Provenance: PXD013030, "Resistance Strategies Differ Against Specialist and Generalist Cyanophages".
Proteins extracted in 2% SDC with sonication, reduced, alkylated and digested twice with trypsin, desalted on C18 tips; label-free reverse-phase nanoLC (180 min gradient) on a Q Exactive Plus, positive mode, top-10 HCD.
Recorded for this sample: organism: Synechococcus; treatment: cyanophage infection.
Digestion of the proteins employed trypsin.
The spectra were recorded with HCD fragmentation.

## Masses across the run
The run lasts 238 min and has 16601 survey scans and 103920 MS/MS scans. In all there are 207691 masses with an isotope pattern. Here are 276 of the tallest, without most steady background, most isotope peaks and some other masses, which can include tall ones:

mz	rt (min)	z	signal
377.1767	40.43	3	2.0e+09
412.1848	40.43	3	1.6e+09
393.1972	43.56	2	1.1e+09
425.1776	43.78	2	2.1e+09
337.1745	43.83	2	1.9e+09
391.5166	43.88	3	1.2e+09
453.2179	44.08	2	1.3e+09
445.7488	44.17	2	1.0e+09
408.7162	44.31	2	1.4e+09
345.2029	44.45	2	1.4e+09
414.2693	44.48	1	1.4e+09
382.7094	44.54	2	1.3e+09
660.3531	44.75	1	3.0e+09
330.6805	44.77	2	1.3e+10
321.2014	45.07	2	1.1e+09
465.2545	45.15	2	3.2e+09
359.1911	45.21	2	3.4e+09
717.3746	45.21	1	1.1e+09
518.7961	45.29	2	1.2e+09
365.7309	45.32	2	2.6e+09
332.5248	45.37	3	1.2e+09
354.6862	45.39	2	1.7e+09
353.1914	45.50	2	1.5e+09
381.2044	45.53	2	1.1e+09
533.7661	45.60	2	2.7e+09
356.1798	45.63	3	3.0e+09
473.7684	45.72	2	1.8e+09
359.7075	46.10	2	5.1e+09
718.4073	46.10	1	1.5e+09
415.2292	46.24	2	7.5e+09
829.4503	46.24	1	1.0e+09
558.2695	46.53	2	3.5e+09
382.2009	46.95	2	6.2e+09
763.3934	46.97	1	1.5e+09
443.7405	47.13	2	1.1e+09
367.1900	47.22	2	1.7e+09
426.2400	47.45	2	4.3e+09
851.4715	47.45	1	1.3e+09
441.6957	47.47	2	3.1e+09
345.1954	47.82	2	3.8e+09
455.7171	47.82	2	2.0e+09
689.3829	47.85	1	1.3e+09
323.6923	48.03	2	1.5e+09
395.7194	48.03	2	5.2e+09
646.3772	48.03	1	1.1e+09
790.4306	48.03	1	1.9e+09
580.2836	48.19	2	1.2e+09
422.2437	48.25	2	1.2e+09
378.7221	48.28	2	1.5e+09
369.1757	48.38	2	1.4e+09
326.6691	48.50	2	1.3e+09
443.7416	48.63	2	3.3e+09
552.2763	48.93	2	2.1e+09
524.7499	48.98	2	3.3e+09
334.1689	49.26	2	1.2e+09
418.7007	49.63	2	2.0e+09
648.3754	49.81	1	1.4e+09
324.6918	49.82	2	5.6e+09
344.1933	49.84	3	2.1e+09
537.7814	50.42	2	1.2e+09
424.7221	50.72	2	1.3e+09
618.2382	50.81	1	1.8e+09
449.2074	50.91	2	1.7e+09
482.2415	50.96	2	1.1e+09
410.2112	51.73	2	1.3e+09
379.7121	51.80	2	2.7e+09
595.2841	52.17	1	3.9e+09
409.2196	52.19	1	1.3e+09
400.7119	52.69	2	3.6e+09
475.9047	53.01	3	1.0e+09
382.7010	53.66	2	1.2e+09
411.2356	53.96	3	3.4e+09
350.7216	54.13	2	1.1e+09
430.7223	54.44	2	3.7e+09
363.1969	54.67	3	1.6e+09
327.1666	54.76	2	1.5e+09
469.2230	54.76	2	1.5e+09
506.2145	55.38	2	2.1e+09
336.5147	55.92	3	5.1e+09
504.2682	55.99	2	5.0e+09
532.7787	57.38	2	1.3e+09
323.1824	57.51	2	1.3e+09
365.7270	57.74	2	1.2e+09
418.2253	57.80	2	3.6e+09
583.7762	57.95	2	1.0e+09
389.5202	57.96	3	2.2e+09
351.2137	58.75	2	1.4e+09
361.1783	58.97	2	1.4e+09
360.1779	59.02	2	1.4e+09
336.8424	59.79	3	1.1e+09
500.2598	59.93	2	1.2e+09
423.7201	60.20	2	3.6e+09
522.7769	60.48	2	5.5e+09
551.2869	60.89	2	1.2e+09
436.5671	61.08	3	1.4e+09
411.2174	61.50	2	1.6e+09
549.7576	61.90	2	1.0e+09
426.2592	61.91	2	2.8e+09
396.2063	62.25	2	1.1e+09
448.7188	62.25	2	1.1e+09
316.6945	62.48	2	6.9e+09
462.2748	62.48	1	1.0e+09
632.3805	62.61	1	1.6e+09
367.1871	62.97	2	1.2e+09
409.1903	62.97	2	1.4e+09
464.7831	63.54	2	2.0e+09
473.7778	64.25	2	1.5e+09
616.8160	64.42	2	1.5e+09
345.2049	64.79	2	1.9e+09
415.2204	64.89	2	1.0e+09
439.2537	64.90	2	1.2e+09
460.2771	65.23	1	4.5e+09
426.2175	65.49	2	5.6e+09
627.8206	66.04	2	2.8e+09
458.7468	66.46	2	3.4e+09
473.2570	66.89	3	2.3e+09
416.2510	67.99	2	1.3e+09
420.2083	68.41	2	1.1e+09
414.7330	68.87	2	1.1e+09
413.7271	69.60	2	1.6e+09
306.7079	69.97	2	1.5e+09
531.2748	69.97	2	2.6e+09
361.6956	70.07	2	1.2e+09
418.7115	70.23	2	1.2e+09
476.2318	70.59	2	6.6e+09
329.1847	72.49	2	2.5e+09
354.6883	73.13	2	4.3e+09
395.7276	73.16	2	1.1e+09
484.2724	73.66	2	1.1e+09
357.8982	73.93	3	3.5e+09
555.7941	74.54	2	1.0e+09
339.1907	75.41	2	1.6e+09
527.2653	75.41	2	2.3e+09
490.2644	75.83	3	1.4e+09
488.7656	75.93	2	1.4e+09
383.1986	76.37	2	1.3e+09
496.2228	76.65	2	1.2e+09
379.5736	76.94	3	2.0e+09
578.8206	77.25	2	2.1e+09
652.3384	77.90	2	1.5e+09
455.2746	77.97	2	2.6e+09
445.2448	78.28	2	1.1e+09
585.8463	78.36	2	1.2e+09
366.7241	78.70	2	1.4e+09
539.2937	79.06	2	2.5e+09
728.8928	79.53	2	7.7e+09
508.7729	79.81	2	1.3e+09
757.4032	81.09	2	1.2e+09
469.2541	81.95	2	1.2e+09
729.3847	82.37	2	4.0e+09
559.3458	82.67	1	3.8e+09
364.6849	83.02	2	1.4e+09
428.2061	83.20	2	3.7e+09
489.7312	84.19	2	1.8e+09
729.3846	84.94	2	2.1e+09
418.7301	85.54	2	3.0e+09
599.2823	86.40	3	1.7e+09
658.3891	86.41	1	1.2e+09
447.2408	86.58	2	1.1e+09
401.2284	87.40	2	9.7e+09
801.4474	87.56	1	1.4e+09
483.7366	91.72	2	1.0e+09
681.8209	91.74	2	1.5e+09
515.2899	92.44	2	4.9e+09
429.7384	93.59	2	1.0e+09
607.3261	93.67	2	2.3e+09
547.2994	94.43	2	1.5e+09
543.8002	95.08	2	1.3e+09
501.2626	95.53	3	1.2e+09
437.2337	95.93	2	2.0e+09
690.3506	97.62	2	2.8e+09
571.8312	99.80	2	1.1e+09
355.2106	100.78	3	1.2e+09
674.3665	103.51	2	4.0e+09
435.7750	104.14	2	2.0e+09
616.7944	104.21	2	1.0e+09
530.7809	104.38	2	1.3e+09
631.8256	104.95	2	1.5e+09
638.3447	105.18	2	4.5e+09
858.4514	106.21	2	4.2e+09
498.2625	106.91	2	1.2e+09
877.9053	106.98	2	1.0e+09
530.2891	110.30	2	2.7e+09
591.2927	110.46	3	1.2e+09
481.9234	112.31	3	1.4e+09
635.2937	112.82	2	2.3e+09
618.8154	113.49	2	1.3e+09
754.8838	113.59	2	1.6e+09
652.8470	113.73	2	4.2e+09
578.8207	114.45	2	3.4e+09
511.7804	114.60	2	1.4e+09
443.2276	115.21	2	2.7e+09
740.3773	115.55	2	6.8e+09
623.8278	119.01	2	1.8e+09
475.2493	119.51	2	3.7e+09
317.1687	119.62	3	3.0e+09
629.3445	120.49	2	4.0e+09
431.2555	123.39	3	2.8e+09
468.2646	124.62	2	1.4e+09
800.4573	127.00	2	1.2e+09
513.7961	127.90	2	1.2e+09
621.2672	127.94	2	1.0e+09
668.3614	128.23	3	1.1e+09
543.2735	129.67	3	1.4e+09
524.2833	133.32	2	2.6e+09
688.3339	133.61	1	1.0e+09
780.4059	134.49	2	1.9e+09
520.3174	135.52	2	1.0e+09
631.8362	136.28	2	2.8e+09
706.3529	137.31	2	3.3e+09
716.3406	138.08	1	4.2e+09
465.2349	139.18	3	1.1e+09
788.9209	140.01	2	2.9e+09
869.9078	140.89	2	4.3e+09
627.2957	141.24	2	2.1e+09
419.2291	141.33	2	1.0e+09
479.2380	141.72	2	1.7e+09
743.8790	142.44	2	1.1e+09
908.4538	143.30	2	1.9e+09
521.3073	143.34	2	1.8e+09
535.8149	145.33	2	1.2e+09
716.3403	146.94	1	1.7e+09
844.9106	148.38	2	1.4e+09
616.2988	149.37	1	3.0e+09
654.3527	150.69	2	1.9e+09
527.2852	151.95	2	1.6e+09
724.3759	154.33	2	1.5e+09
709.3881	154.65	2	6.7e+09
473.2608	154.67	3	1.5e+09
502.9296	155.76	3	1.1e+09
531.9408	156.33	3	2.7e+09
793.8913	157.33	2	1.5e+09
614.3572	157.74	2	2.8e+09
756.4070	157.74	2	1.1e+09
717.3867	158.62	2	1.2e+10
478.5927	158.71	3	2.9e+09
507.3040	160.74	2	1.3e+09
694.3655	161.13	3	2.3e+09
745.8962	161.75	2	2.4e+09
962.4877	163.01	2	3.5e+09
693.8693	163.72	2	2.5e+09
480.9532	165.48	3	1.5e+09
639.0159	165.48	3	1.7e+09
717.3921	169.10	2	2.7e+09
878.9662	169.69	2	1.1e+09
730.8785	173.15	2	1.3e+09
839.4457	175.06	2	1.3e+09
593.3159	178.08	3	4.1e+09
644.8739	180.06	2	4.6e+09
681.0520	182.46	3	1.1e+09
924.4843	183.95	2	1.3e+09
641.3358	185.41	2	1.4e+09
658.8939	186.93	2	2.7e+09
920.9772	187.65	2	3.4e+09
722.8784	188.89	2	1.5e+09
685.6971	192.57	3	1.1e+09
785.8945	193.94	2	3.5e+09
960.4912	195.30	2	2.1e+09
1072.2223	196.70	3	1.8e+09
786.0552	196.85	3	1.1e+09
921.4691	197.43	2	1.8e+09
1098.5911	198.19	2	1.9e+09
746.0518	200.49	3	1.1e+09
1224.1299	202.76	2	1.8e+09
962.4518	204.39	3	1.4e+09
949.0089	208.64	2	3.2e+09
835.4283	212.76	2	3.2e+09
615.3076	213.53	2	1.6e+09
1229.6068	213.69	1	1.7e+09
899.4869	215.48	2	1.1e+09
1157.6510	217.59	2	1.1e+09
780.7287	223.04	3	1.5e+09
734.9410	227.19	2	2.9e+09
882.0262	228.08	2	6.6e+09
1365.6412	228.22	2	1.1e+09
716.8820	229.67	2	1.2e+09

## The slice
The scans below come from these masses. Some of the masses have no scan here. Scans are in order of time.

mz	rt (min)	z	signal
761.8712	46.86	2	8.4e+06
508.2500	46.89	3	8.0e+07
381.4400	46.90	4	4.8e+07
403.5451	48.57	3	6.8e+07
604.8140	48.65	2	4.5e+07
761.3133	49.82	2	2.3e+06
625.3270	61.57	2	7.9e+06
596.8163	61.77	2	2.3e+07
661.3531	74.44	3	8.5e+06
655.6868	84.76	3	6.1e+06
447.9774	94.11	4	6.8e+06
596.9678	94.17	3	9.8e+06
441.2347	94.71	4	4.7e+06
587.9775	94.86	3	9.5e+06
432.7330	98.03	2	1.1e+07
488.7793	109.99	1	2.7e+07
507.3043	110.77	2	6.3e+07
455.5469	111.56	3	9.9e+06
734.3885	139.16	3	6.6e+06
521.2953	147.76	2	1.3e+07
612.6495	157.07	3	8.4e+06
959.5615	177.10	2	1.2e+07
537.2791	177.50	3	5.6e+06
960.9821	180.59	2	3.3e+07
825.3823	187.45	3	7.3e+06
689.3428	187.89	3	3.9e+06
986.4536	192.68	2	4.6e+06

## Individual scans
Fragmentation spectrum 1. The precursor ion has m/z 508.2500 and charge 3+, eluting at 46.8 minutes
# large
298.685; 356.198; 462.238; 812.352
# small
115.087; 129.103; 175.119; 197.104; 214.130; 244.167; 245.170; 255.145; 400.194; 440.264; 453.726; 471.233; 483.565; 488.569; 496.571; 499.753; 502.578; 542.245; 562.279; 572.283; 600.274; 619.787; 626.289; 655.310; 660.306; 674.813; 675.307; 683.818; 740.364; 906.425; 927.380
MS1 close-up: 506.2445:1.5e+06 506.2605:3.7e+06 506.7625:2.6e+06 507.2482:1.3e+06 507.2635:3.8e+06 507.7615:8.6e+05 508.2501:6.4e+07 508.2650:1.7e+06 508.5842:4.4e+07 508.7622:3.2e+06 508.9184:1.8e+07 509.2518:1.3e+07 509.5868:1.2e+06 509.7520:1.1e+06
Annotation:
- 175.119: y1+
- 440.264: y4+
- 298.685: y5++
- 356.198: y6++
- 462.238: y8++
- 562.279: y10++
- 619.787: y11++
- 655.310: y12++
- 214.130: b2+
- 400.194: b4+
- 471.233: b5+
- 600.274: b6+
- 812.352: b8+
- 927.380: b9+
- 542.245: b10++
- 626.289: b12++
- 674.813: b13++
- 255.145: y2-NH3+
- 453.726: y8-NH3++
- 197.104: b2-NH3+
- 572.283: a6+
- 502.578: precursor-NH3+++
Rank 1: GRADAEPDDRPAPR 0.99

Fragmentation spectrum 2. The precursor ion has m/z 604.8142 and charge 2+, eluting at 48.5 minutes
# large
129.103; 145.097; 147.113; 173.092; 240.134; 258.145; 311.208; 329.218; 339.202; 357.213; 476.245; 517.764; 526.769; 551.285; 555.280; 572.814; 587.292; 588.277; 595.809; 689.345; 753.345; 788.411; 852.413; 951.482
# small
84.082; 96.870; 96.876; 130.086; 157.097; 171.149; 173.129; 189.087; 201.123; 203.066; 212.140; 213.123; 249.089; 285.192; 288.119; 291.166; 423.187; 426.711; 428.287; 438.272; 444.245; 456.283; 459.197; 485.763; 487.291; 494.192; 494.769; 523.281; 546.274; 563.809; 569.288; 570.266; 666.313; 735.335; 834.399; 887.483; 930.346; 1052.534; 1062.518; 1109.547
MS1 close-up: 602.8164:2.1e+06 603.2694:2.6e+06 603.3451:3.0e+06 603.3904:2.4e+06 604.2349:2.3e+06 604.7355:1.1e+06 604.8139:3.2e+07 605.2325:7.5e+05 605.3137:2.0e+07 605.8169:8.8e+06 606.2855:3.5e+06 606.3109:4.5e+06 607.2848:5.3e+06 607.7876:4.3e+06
Annotation:
- 147.113: y1+
- 423.187: y3+
- 551.285: y4+
- 666.313: y5+
- 753.345: y6+
- 852.413: y7+
- 426.711: y7++
- 951.482: y8+
- 476.245: y8++
- 1052.534: y9+
- 526.769: y9++
- 1109.547: y10+
- 555.280: y10++
- 157.097: b2+
- 258.145: b3+
- 357.213: b4+
- 456.283: b5+
- 1062.518: b10+
- 130.086: y1-NH3+
- 487.291: y4-CH4SO+
- 689.345: y6-CH4SO+
- 735.335: y6-H2O+
- 788.411: y7-CH4SO+
- 834.399: y7-H2O+
- 887.483: y8-CH4SO+
- 444.245: y8-CH4SO++
- 494.769: y9-CH4SO++
- 517.764: y9-H2O++
- 523.281: y10-CH4SO++
- 546.274: y10-H2O++
- 240.134: b3-H2O+
- 339.202: b4-H2O+
- 438.272: b5-H2O+
- 129.103: a2+
- 329.218: a4+
- 428.287: a5+
- 572.814: precursor-CH4SO++
- 595.809: precursor-H2O++
- 173.129: int. TV-CO
- 201.123: int. TV
- 203.066: int. SD
- 84.082: imm(K-NH3)
Rank 1: VGTVVSDKM[Oxidation]EK 0.99

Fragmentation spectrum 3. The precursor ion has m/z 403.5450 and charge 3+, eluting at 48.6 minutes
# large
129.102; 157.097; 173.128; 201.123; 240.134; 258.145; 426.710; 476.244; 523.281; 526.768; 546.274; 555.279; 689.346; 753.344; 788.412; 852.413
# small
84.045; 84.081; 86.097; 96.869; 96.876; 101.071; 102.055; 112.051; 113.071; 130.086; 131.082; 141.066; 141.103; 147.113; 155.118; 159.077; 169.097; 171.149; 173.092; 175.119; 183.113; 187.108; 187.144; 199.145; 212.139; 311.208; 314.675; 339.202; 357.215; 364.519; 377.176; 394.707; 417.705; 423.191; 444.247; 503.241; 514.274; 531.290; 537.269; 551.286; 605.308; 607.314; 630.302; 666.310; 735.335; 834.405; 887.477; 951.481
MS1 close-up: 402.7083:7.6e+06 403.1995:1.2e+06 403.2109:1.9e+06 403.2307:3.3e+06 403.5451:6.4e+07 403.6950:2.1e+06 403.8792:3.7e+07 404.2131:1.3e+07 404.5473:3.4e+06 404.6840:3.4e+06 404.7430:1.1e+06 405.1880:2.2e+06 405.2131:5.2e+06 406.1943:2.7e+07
The same neutral mass as scan 2, at another charge and at about the same time. The peaks in common include that scan's y5+, y6+, y7+, y7++, y8+, y8++, y9++ and y10++.
Annotation:
- 147.113: y1+
- 423.191: y3+
- 551.286: y4+
- 666.310: y5+
- 753.344: y6+
- 377.176: y6++
- 852.413: y7+
- 426.710: y7++
- 951.481: y8+
- 476.244: y8++
- 526.768: y9++
- 555.279: y10++
- 157.097: b2+
- 258.145: b3+
- 357.215: b4+
- 130.086: y1-NH3+
- 689.346: y6-CH4SO+
- 735.335: y6-H2O+
- 788.412: y7-CH4SO+
- 834.405: y7-H2O+
- 417.705: y7-H2O++
- 887.477: y8-CH4SO+
- 444.247: y8-CH4SO++
- 523.281: y10-CH4SO++
- 546.274: y10-H2O++
- 240.134: b3-H2O+
- 339.202: b4-H2O+
- 129.102: a2+
- 131.082: int. GT-CO
- 141.066: int. GT-H2O
- 159.077: int. GT
- 169.097: int. VS-H2O
- 171.149: int. VV-CO
- 173.128: int. TV-CO
- 183.113: int. TV-H2O
- 187.108: int. VS
- 199.145: int. VV
- 201.123: int. TV
- 84.045: imm(E-H2O)
- 84.081: imm(K-NH3)
- 102.055: imm(E)
Rank 1: VGTVVSDKM[Oxidation]EK 0.99

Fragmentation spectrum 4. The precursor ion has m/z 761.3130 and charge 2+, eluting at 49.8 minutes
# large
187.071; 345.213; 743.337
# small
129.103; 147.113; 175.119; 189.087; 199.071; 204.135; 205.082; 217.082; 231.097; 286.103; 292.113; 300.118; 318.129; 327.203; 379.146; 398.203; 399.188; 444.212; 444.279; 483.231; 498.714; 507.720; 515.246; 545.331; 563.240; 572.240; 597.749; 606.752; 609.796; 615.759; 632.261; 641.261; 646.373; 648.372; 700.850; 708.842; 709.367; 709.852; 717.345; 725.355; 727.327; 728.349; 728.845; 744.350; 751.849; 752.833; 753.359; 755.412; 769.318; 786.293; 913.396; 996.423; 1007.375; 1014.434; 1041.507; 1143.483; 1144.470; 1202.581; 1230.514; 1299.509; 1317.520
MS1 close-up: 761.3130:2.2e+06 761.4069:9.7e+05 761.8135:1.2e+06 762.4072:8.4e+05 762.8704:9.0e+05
Annotation:
- 205.082: y2+
- 292.113: y3+
- 379.146: y4+
- 1007.375: y10+
- 444.212: b4+
- 515.246: b5+
- 727.327: b7+
- 913.396: b9+
- 1014.434: b10+
- 507.720: b10++
- 1143.483: b11+
- 572.240: b11++
- 1230.514: b12+
- 615.759: b12++
- 1317.520: b13+
- 187.071: y2-H2O+
- 996.423: b10-H2O+
- 498.714: b10-H2O++
- 563.240: b11-H2O++
- 606.752: b12-H2O++
- 1299.509: b13-H2O+
- 300.118: int. TES-H2O
- 318.129: int. TES
Rank 1: KAEDAPDGETESSEG 0.99

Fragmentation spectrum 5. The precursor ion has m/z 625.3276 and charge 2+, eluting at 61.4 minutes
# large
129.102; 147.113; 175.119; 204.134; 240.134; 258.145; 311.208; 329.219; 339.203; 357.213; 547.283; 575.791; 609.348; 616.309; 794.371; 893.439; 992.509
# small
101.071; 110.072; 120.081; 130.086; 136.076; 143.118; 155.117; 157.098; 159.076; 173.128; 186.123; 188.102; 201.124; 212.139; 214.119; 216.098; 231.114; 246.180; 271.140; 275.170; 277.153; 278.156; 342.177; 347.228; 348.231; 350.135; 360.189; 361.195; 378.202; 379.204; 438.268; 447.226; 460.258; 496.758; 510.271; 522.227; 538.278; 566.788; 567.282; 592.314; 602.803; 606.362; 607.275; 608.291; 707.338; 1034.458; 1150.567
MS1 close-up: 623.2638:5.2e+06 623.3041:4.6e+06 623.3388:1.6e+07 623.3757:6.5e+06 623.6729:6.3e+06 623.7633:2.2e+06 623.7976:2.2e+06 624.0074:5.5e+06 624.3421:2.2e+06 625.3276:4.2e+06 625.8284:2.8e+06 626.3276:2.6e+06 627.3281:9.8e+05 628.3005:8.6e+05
Annotation:
- 147.113: y1+
- 592.314: y4+
- 707.338: y5+
- 794.371: y6+
- 893.439: y7+
- 447.226: y7++
- 992.509: y8+
- 496.758: y8++
- 547.283: y9++
- 1150.567: y10+
- 575.791: y10++
- 157.098: b2+
- 258.145: b3+
- 357.213: b4+
- 130.086: y1-NH3+
- 538.278: y9-H2O++
- 566.788: y10-H2O++
- 567.282: y10-NH3++
- 240.134: b3-H2O+
- 339.203: b4-H2O+
- 438.268: b5-H2O+
- 129.102: a2+
- 329.219: a4+
- 159.076: int. GT
- 173.128: int. TV-CO
- 201.124: int. TV
Rank 1: VGTVVSDK[Carbamidomethyl]MEK 0.45 or VGTVVSDKM[Carbamidomethyl]EK 0.20 or VGTVVSDKME[Carbamidomethyl]K 0.15
Positional isomers that this scan does not fully resolve.

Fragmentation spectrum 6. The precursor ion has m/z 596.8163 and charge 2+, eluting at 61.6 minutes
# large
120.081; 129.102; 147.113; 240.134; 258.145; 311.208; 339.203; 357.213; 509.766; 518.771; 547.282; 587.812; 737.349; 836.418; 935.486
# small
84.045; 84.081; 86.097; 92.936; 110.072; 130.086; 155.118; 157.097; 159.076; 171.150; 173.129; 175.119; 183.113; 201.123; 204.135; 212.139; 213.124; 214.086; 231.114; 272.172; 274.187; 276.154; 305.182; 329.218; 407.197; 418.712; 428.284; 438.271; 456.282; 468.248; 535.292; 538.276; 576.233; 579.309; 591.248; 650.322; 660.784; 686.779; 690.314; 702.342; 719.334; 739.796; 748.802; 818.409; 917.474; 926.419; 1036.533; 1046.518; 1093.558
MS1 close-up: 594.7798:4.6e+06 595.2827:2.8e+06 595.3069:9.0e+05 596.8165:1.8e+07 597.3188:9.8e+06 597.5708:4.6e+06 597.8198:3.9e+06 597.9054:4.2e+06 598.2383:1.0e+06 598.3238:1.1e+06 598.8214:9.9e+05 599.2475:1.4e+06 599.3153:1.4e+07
Compared with scan 3, this peptide measures about 16.00 Da lighter. Shared peaks include scan 3's b2+, b3+, b4+ and y1+. Shifted by that mass: that scan's y3+ to 407.197, y4+ to 535.292, y5+ to 650.322, y6+ to 737.349, y7+ to 836.418.
Annotation:
- 147.113: y1+
- 276.154: y2+
- 407.197: y3+
- 535.292: y4+
- 650.322: y5+
- 737.349: y6+
- 836.418: y7+
- 418.712: y7++
- 935.486: y8+
- 468.248: y8++
- 1036.533: y9+
- 518.771: y9++
- 1093.558: y10+
- 547.282: y10++
- 157.097: b2+
- 258.145: b3+
- 357.213: b4+
- 456.282: b5+
- 917.474: b9+
- 1046.518: b10+
- 130.086: y1-NH3+
- 719.334: y6-H2O+
- 818.409: y7-H2O+
- 509.766: y9-H2O++
- 538.276: y10-H2O++
- 240.134: b3-H2O+
- 339.203: b4-H2O+
- 438.271: b5-H2O+
- 129.102: a2+
- 329.218: a4+
- 428.284: a5+
- 587.812: precursor-H2O++
- 159.076: int. GT
- 173.129: int. TV-CO
- 183.113: int. TV-H2O
- 201.123: int. TV
- 84.045: imm(E-H2O)
- 84.081: imm(K-NH3)
Rank 1: VGTVVSDKMEK 0.99

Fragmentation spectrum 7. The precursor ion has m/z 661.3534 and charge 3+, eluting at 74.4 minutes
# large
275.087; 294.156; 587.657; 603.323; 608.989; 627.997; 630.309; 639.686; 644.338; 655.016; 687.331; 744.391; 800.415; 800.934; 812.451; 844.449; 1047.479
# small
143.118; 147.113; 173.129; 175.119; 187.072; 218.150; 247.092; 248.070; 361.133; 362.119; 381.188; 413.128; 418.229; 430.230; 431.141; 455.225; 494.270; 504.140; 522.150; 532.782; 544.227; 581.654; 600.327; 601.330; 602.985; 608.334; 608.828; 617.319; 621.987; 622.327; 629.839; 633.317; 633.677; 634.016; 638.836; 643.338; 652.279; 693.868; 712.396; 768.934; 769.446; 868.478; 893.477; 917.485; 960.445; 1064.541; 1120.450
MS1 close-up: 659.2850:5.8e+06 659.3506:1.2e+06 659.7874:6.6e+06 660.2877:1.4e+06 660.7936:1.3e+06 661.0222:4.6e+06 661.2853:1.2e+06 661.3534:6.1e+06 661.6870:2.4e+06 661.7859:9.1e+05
Annotation:
- 175.119: y1+
- 917.485: y9+
- 629.839: y12++
- 693.868: y13++
- 744.391: y14++
- 800.934: y15++
- 844.449: y16++
- 608.989: y17+++
- 627.997: y18+++
- 294.156: b3+
- 381.188: b4+
- 494.270: b5+
- 532.782: b10++
- 712.396: y14-CH4SO++
- 768.934: y15-CH4SO++
- 812.451: y16-CH4SO++
- 622.327: b12-NH3++
- 639.686: precursor-CH4SO+++
- 655.016: precursor-H2O+++
- 430.230: int. SLTQ
Rank 1: VGHSLTQQGRPVSGVM[Oxidation]VGR at M+1 0.75 or VGHSLTQQGRP[Oxidation]VSGVMVGR at M+1 0.10
Positional isomers that this scan does not fully resolve.

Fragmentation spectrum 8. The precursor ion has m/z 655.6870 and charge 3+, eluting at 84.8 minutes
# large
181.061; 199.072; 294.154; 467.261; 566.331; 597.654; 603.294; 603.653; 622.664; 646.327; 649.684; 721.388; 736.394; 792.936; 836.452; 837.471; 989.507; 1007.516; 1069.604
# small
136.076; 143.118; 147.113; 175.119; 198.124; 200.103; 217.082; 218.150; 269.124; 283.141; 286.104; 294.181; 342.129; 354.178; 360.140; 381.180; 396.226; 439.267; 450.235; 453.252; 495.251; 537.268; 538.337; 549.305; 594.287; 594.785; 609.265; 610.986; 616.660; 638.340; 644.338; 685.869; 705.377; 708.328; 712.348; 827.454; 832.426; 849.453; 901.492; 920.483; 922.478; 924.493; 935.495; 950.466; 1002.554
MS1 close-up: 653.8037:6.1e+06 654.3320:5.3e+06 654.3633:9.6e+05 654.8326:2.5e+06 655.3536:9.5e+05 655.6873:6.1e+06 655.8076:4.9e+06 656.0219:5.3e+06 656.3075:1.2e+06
Annotation:
- 175.119: y1+
- 705.377: y7+
- 901.492: y9+
- 685.869: y13++
- 736.394: y14++
- 792.936: y15++
- 836.452: y16++
- 603.653: y17+++
- 622.664: y18+++
- 294.154: b3+
- 827.454: y16-H2O++
- 924.493: y18-H2O++
- 649.684: precursor-H2O+++
Rank 1: VGHSLTQQGRPVSGVMVGR 0.90

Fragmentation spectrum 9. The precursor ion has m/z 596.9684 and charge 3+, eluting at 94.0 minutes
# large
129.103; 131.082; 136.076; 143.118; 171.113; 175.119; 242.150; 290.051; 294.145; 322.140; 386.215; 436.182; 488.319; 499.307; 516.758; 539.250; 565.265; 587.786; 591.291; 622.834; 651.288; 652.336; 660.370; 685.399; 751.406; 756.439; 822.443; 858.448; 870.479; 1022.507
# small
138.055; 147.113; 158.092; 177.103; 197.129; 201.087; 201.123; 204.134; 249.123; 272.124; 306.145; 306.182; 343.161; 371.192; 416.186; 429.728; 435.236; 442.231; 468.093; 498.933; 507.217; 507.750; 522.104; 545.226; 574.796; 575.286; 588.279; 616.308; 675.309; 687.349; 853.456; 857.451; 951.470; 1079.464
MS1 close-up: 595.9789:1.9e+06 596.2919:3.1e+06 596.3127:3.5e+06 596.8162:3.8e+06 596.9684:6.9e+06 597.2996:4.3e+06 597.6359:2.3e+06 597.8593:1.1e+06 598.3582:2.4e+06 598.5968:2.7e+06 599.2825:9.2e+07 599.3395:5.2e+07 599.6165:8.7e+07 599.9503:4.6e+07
Annotation:
- 175.119: y1+
- 488.319: y4+
- 660.370: y6+
- 622.834: y11++
- 687.349: y12++
- 416.186: b4+
- 545.226: b5+
- 507.750: b9++
- 565.265: b10++
- 651.288: b12++
- 158.092: y1-NH3+
- 591.291: precursor-NH3+++
Rank 1: RGSDEARLEN[Deamidated]GDISLR 0.80

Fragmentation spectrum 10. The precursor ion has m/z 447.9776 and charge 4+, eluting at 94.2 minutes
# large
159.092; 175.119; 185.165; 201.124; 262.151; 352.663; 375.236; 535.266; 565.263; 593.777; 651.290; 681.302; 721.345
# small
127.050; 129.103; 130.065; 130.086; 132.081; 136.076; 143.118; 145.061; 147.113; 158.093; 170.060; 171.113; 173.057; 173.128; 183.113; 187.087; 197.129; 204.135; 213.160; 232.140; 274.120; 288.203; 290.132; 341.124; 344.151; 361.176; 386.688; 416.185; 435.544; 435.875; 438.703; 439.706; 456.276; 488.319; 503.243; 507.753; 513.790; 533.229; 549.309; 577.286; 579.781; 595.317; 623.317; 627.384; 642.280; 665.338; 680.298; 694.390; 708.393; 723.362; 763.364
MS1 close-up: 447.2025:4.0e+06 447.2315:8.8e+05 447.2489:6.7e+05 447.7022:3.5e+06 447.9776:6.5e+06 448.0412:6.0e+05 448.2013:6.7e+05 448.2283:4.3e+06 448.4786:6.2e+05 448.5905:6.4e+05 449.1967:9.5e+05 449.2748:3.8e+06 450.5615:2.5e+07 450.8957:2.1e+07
Annotation:
- 175.119: y1+
- 288.203: y2+
- 375.236: y3+
- 488.319: y4+
- 416.185: b4+
- 386.688: b7++
- 507.753: b9++
- 565.263: b10++
- 593.777: b11++
- 651.290: b12++
- 158.093: y1-NH3+
- 642.280: b12-H2O++
Rank 1: RGSDEARLEN[Deamidated]GDISLR 0.98

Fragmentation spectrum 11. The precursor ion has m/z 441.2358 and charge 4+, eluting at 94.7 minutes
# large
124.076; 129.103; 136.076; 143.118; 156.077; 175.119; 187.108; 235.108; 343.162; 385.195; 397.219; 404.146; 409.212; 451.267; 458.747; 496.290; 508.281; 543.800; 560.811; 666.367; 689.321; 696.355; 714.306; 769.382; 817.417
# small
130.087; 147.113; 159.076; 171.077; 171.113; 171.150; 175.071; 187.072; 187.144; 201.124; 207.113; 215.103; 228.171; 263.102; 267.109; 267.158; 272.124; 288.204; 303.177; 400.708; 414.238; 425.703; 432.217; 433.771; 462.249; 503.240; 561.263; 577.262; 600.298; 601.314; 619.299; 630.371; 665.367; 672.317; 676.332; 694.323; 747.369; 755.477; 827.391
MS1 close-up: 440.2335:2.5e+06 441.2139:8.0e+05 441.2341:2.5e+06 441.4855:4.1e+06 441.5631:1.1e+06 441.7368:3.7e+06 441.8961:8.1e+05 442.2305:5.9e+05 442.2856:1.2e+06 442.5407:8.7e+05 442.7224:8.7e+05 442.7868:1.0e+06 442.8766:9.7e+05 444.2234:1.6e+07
Annotation:
- 175.119: y1+
- 303.177: y2+
- 432.217: y3+
- 561.263: y4+
- 689.321: y5+
- 817.417: y6+
- 409.212: y6++
- 458.747: y7++
- 508.281: y8++
- 543.800: y9++
- 601.314: y10++
- 228.171: b2+
- 414.238: b4+
- 676.332: b6+
- 747.369: b7+
Rank 1: VKGEFDAVVKQEEQR 0.99

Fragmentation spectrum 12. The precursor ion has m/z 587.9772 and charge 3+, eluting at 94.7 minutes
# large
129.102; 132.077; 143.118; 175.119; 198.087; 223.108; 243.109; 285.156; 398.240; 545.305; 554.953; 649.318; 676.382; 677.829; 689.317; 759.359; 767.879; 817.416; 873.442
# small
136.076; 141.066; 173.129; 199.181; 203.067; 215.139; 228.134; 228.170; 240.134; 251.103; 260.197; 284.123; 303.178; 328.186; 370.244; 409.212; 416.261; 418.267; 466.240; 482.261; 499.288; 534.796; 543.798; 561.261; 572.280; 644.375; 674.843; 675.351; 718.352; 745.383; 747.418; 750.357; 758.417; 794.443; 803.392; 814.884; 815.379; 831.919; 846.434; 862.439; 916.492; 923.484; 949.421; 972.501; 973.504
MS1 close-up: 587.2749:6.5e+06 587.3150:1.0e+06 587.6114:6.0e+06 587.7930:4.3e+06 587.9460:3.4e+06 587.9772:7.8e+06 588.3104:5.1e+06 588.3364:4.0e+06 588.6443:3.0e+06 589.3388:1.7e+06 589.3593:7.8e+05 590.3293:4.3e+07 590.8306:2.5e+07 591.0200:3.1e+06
The same neutral mass as scan 11, at another charge and at about the same time. Recurring here: that scan's b2+, y1+, y2+, y4+, y5+, y6+, y6++ and y9++.
Annotation:
- 175.119: y1+
- 303.178: y2+
- 561.261: y4+
- 689.317: y5+
- 817.416: y6+
- 409.212: y6++
- 916.492: y7+
- 543.798: y9++
- 674.843: y11++
- 767.879: y13++
- 831.919: y14++
- 554.953: y14+++
- 228.170: b2+
- 846.434: b8+
- 534.796: y9-H2O++
- 759.359: y13-NH3++
Rank 1: VKGEFDAVVKQEEQR 0.99

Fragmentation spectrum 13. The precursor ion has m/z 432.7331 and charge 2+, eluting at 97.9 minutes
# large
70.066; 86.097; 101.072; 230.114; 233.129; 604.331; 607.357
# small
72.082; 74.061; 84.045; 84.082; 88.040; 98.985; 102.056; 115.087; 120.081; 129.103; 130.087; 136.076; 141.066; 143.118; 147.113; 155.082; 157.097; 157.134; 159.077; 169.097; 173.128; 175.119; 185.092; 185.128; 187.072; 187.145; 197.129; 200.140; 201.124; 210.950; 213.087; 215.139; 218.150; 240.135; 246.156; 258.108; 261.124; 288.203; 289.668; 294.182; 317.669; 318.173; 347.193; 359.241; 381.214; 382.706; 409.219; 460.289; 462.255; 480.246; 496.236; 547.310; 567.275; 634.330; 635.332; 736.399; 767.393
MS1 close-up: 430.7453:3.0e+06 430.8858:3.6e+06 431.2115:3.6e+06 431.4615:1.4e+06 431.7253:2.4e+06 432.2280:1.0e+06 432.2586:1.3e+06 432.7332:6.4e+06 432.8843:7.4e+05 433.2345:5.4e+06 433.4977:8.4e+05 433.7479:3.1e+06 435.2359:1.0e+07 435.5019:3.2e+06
Annotation:
- 175.119: y1+
- 246.156: y2+
- 359.241: y3+
- 460.289: y4+
- 607.357: y5+
- 736.399: y6+
- 258.108: b2+
- 101.072: a1+
- 230.114: a2+
- 74.061: imm(T)
- 84.045: imm(E-H2O)
- 86.097: imm(L/I)
- 102.056: imm(E)
- 120.081: imm(F)
Rank 1: [Carbamidomethyl]-AEFTLAR 0.85

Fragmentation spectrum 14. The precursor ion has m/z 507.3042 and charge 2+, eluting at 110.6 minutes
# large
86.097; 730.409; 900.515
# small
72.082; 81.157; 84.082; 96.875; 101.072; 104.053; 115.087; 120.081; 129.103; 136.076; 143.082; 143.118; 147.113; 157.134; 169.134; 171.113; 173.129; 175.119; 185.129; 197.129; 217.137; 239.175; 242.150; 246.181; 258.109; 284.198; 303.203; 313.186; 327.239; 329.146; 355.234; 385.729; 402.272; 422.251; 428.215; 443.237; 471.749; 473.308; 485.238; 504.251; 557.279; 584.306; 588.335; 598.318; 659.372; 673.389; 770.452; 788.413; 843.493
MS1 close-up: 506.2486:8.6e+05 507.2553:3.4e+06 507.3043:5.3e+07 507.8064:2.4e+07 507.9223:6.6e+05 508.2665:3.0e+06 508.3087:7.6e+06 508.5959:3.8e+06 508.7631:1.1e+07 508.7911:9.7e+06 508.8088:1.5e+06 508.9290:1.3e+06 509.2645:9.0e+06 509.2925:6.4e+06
Annotation:
- 147.113: y1+
- 246.181: y2+
- 303.203: y3+
- 402.272: y4+
- 473.308: y5+
- 588.335: y6+
- 659.372: y7+
- 730.409: y8+
- 843.493: y9+
- 422.251: y9++
- 900.515: y10+
- 171.113: b2+
- 284.198: b3+
- 355.234: b4+
- 129.103: y1-H2O+
- 143.118: a2+
- 327.239: a4+
- 115.087: int. AA-CO
- 143.082: int. AA
- 157.134: int. IA-CO
- 185.129: int. IA
- 242.150: int. GIA
- 258.109: int. AAD
- 313.186: int. GIAA
- 329.146: int. AADA
- 72.082: imm(V)
- 84.082: imm(K-NH3)
- 86.097: imm(L/I)
Rank 1: IGIAADAVGVK 0.99

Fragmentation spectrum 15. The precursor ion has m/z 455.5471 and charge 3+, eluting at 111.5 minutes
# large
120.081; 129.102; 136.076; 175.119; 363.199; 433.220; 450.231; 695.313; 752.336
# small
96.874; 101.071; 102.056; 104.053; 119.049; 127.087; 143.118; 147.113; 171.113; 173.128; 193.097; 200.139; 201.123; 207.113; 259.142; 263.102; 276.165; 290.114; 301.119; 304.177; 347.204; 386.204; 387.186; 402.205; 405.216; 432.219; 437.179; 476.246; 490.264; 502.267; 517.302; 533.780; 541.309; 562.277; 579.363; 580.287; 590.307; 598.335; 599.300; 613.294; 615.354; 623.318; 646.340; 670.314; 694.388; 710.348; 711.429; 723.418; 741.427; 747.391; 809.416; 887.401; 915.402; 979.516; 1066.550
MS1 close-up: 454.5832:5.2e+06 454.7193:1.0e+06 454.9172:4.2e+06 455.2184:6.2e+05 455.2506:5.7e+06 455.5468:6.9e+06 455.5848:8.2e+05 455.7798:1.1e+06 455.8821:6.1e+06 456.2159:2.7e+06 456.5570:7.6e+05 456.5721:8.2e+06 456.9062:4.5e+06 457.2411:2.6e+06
Annotation:
- 175.119: y1+
- 276.165: y2+
- 363.199: y3+
- 450.231: y4+
- 613.294: y5+
- 670.314: y6+
- 304.177: b2+
- 433.220: b3+
- 580.287: b4+
- 695.313: b5+
- 752.336: b6+
- 915.402: b7+
- 259.142: y2-NH3+
- 432.219: y4-H2O+
- 562.277: b4-H2O+
- 887.401: a7+
- 263.102: int. FD
- 102.056: imm(E)
- 120.081: imm(F)
- 136.076: imm(Y)
Rank 1: RFEFDGYSSTR 0.99

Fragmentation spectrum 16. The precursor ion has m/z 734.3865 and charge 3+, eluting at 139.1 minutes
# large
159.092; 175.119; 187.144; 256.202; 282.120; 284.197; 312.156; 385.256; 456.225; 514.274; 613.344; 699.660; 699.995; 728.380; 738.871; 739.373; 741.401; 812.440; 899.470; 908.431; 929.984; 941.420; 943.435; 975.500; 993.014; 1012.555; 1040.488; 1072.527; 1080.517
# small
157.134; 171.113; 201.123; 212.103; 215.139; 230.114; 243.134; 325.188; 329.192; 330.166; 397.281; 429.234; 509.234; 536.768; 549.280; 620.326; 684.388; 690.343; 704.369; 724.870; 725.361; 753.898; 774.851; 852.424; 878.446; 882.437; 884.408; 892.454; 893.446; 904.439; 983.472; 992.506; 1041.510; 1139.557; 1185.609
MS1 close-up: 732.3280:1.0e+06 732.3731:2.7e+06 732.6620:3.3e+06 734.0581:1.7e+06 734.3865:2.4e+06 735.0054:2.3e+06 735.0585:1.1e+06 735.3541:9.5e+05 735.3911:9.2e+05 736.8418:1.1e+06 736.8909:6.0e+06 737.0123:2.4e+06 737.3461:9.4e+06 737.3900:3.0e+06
Annotation:
- 175.119: y1+
- 690.343: y11++
- 738.871: y12++
- 929.984: y16++
- 620.326: y16+++
- 230.114: b2+
- 212.103: b2-H2O+
- 325.188: b3-H2O+
- 728.380: precursor-H2O+++
- 159.092: imm(W)
- 739.373: y12++ isotope
Rank 1: QTLPATLPHWTVHEQSISR 0.90

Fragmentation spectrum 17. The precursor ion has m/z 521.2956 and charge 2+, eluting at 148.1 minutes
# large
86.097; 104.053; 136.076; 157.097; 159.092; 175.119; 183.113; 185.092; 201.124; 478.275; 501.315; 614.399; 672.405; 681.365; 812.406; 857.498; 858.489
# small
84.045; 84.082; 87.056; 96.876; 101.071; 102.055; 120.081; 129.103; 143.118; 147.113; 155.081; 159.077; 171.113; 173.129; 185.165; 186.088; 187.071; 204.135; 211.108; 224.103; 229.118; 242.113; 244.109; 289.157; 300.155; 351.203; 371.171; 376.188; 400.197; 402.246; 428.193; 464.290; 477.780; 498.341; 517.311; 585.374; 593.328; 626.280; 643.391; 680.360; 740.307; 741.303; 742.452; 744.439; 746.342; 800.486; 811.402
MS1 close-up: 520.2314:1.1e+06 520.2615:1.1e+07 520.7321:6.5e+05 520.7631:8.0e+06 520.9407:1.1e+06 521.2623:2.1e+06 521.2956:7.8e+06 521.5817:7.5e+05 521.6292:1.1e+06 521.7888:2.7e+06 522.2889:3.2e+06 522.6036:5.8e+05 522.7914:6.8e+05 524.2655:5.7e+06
Annotation:
- 175.119: y1+
- 402.246: y3+
- 501.315: y4+
- 614.399: y5+
- 800.486: y6+
- 857.498: y7+
- 477.780: y8++
- 185.092: b2+
- 242.113: b3+
- 428.193: b4+
- 224.103: b3-H2O+
- 157.097: a2+
- 400.197: a4+
- 86.097: imm(L/I)
- 87.056: imm(N)
- 159.092: imm(W)
Rank 1: SPGWLVINR 0.99
Apparently also in the isolation window: EVMSELFGK, charge 2, m/z 520.26; its peaks: y1+ 147.113, y2+ 204.135, b2+ 229.118, y3+ 351.203, y4+ 464.290, y5+ 593.328, y6+ 680.360, y7+ 811.402

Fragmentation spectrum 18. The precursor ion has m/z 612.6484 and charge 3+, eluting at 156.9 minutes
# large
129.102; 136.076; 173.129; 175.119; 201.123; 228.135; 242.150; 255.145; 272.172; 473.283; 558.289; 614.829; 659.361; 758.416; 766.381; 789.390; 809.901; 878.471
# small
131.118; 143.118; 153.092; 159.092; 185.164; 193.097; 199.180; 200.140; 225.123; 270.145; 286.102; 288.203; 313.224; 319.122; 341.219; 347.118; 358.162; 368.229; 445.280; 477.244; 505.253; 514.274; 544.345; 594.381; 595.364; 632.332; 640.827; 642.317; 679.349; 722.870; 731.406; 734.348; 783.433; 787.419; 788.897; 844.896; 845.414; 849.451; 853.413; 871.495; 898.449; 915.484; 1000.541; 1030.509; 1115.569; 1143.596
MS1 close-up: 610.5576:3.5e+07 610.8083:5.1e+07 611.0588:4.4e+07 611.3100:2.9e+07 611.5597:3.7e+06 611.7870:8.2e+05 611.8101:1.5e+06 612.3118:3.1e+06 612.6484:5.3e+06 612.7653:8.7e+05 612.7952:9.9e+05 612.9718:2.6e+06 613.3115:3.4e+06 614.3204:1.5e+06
Annotation:
- 175.119: y1+
- 288.203: y2+
- 473.283: y4+
- 659.361: y5+
- 787.419: y6+
- 915.484: y7+
- 1030.509: y8+
- 1143.596: y9+
- 640.827: y10++
- 242.150: b2+
- 898.449: y7-NH3+
- 788.897: y12-H2O++
- 853.413: y13-NH3++
- 225.123: b2-NH3+
- 159.092: imm(W)
Rank 1: LQQWHLDQQWNAIR 0.99

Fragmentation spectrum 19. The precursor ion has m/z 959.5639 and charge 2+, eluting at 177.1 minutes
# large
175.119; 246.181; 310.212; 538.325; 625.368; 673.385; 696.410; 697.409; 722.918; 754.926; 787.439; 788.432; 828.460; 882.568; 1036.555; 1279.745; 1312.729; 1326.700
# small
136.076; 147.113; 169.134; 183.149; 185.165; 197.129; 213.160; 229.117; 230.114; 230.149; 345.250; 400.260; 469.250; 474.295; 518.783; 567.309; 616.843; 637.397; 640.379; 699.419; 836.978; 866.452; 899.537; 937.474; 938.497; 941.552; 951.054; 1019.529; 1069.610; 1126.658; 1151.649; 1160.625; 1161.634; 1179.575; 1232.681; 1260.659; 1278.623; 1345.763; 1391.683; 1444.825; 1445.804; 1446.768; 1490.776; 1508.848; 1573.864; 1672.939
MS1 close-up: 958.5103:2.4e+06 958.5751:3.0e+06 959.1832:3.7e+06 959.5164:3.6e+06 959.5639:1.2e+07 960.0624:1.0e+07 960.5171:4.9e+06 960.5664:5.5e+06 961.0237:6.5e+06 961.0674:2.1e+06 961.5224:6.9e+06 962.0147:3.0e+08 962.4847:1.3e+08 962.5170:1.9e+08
Annotation:
- 147.113: y1+
- 246.181: y2+
- 345.250: y3+
- 474.295: y4+
- 882.568: y8+
- 866.452: b7+
- 469.250: b8++
- 1036.555: b9+
- 518.783: b9++
- 567.309: b10++
- 1232.681: b11+
- 616.843: b11++
- 1345.763: b12+
- 673.385: b12++
- 1444.825: b13+
- 722.918: b13++
- 1573.864: b14+
- 787.439: b14++
- 1672.939: b15+
- 836.978: b15++
- 1019.529: b9-NH3+
- 828.460: b15-NH3++
- 951.054: precursor-NH3++
- 169.134: int. VP-CO
- 185.165: int. VL-CO
- 197.129: int. VP
- 213.160: int. VL
- 229.117: int. VE
- 310.212: int. PVL
- 538.325: int. PVLVE
- 637.397: int. PVLVEV
Rank 1: RQNQPEIAVPVLVEVVK 0.99

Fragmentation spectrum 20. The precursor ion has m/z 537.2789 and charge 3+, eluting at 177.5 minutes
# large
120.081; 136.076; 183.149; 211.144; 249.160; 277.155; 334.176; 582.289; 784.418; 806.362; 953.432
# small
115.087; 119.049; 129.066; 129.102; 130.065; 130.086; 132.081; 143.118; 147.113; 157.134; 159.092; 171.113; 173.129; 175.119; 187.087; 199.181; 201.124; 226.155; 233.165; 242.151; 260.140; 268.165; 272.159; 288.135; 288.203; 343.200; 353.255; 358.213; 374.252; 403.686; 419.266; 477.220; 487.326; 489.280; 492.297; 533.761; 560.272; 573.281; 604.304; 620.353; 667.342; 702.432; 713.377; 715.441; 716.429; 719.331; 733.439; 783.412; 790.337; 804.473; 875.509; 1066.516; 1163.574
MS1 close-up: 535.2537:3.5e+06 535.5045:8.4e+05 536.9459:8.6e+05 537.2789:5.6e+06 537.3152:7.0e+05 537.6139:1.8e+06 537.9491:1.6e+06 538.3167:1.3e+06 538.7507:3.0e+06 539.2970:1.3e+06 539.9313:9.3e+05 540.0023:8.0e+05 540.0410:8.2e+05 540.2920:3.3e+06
Annotation:
- 175.119: y1+
- 374.252: y3+
- 489.280: y4+
- 604.304: y5+
- 719.331: y6+
- 806.362: y7+
- 403.686: y7++
- 953.432: y8+
- 477.220: y8++
- 1066.516: y9+
- 533.761: y9++
- 1163.574: y10+
- 582.289: y10++
- 667.342: y12++
- 277.155: b2+
- 334.176: b3+
- 804.473: b7+
- 573.281: y10-H2O++
- 249.160: a2+
- 143.118: int. LG-CO
- 171.113: int. LG
- 183.149: int. LP-CO
- 211.144: int. LP
- 268.165: int. GLP
- 358.213: int. PLF
- 560.272: int. PLFSD
- 120.081: imm(F)
- 136.076: imm(Y)
Rank 1: YLGLPLFSDDDAKR 0.99

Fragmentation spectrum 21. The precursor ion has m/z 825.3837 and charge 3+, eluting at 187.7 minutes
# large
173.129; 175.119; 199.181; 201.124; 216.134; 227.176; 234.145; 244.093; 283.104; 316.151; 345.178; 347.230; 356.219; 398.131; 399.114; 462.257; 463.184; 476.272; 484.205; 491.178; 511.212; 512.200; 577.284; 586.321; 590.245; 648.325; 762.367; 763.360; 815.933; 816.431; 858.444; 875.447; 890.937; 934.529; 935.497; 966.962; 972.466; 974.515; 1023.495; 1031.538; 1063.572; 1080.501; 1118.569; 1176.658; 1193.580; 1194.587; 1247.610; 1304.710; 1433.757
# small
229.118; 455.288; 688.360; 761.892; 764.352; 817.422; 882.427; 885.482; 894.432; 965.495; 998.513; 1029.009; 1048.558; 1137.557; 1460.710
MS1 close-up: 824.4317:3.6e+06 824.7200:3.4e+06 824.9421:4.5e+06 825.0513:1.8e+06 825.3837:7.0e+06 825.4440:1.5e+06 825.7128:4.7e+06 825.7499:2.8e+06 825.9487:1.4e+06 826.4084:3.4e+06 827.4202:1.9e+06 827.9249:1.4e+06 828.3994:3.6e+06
Annotation: none
Rank 1: not identified
Part of the spectrum fits: SKEQIETMLLELSK, charge 2, m/z 824.94; its peaks: b2+ 216.134, y2+ 234.145, b3+ 345.178, y3+ 347.230, y4+ 476.272, b5+ 586.321, y8+ 934.529, y9+ 1063.572, y10+ 1176.658, y11+ 1304.710, y12+ 1433.757

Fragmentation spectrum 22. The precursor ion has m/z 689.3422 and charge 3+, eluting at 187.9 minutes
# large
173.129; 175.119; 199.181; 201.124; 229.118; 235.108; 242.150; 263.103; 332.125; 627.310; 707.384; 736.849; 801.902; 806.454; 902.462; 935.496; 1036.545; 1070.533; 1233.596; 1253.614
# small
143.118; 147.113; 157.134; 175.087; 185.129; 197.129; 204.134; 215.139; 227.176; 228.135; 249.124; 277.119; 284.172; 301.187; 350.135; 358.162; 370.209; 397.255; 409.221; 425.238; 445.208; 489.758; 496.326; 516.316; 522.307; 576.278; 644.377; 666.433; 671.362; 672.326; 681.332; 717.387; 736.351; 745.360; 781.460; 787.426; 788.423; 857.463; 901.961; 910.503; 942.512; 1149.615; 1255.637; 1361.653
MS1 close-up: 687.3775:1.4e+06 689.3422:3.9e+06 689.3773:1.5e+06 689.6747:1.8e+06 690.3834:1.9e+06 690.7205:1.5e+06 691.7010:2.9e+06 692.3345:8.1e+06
Annotation:
- 147.113: y1+
- 284.172: y2+
- 397.255: y3+
- 496.326: y4+
- 666.433: y6+
- 781.460: y7+
- 910.503: y8+
- 1070.533: y9+
- 1233.596: y10+
- 1361.653: y11+
- 681.332: y11++
- 745.360: y12++
- 801.902: y13++
- 901.961: y15++
- 263.103: b2+
- 350.135: b3+
- 672.326: y11-H2O++
- 736.351: y12-H2O++
- 736.849: y12-NH3++
- 332.125: b3-H2O+
- 445.208: b4-H2O+
- 235.108: a2+
- 370.209: int. LQQ
- 902.462: y15++ isotope
Rank 1: DFSILQQYC[Carbamidomethyl]EDGIVLHK at M+1 0.99

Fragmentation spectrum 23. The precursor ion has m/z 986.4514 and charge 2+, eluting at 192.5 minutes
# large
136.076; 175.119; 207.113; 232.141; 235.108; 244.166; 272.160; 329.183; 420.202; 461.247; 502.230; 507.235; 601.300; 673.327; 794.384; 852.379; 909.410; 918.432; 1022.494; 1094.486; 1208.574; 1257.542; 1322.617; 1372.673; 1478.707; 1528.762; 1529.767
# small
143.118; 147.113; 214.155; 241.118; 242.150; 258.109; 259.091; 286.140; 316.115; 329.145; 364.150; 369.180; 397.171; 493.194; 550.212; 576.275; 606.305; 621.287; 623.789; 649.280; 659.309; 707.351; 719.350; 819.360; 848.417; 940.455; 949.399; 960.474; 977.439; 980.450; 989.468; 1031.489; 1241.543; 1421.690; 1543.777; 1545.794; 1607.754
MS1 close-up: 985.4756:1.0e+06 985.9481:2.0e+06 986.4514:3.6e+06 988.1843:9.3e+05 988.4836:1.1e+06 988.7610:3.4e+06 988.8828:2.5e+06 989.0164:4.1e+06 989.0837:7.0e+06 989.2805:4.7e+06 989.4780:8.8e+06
Annotation:
- 175.119: y1+
- 232.141: y2+
- 420.202: y4+
- 507.235: y5+
- 606.305: y6+
- 707.351: y7+
- 794.384: y8+
- 909.410: y9+
- 1022.494: y10+
- 1208.574: y11+
- 1322.617: y12+
- 1421.690: y13+
- 1478.707: y14+
- 1607.754: y15+
- 235.108: b2+
- 364.150: b3+
- 493.194: b4+
- 550.212: b5+
- 649.280: b6+
- 949.399: b8+
- 207.113: a2+
- 621.287: a6+
- 977.439: precursor-NH3++
- 259.091: int. EE
- 286.140: int. EGV
- 316.115: int. EEG
- 502.230: int. WLDS
- 136.076: imm(Y)
Rank 1: AYEEGVNWLDSTVSGMGR at M+1 0.99

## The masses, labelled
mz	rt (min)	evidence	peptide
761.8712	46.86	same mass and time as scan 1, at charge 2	GRADAEPDDRPAPR
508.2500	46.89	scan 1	GRADAEPDDRPAPR
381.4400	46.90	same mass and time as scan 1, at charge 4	GRADAEPDDRPAPR
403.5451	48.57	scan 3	VGTVVSDKM[Oxidation]EK
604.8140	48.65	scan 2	VGTVVSDKM[Oxidation]EK
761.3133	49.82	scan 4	KAEDAPDGETESSEG
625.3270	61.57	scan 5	VGTVVSDK[Carbamidomethyl]MEK (only a guess)
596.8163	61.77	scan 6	VGTVVSDKMEK
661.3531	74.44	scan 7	VGHSLTQQGRPVSGVM[Oxidation]VGR at M+1 (site uncertain)
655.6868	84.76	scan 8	VGHSLTQQGRPVSGVMVGR
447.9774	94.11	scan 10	RGSDEARLEN[Deamidated]GDISLR
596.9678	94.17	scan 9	RGSDEARLEN[Deamidated]GDISLR (uncertain)
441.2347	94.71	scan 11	VKGEFDAVVKQEEQR
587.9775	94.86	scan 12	VKGEFDAVVKQEEQR
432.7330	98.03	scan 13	[Carbamidomethyl]-AEFTLAR
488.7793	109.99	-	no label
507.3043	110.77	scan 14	IGIAADAVGVK
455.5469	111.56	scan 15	RFEFDGYSSTR
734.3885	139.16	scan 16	QTLPATLPHWTVHEQSISR
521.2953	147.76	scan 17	SPGWLVINR
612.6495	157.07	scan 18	LQQWHLDQQWNAIR
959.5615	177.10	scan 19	RQNQPEIAVPVLVEVVK
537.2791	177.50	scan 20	YLGLPLFSDDDAKR
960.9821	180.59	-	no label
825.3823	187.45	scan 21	no label
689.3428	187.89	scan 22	DFSILQQYC[Carbamidomethyl]EDGIVLHK at M+1
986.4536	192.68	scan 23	AYEEGVNWLDSTVSGMGR at M+1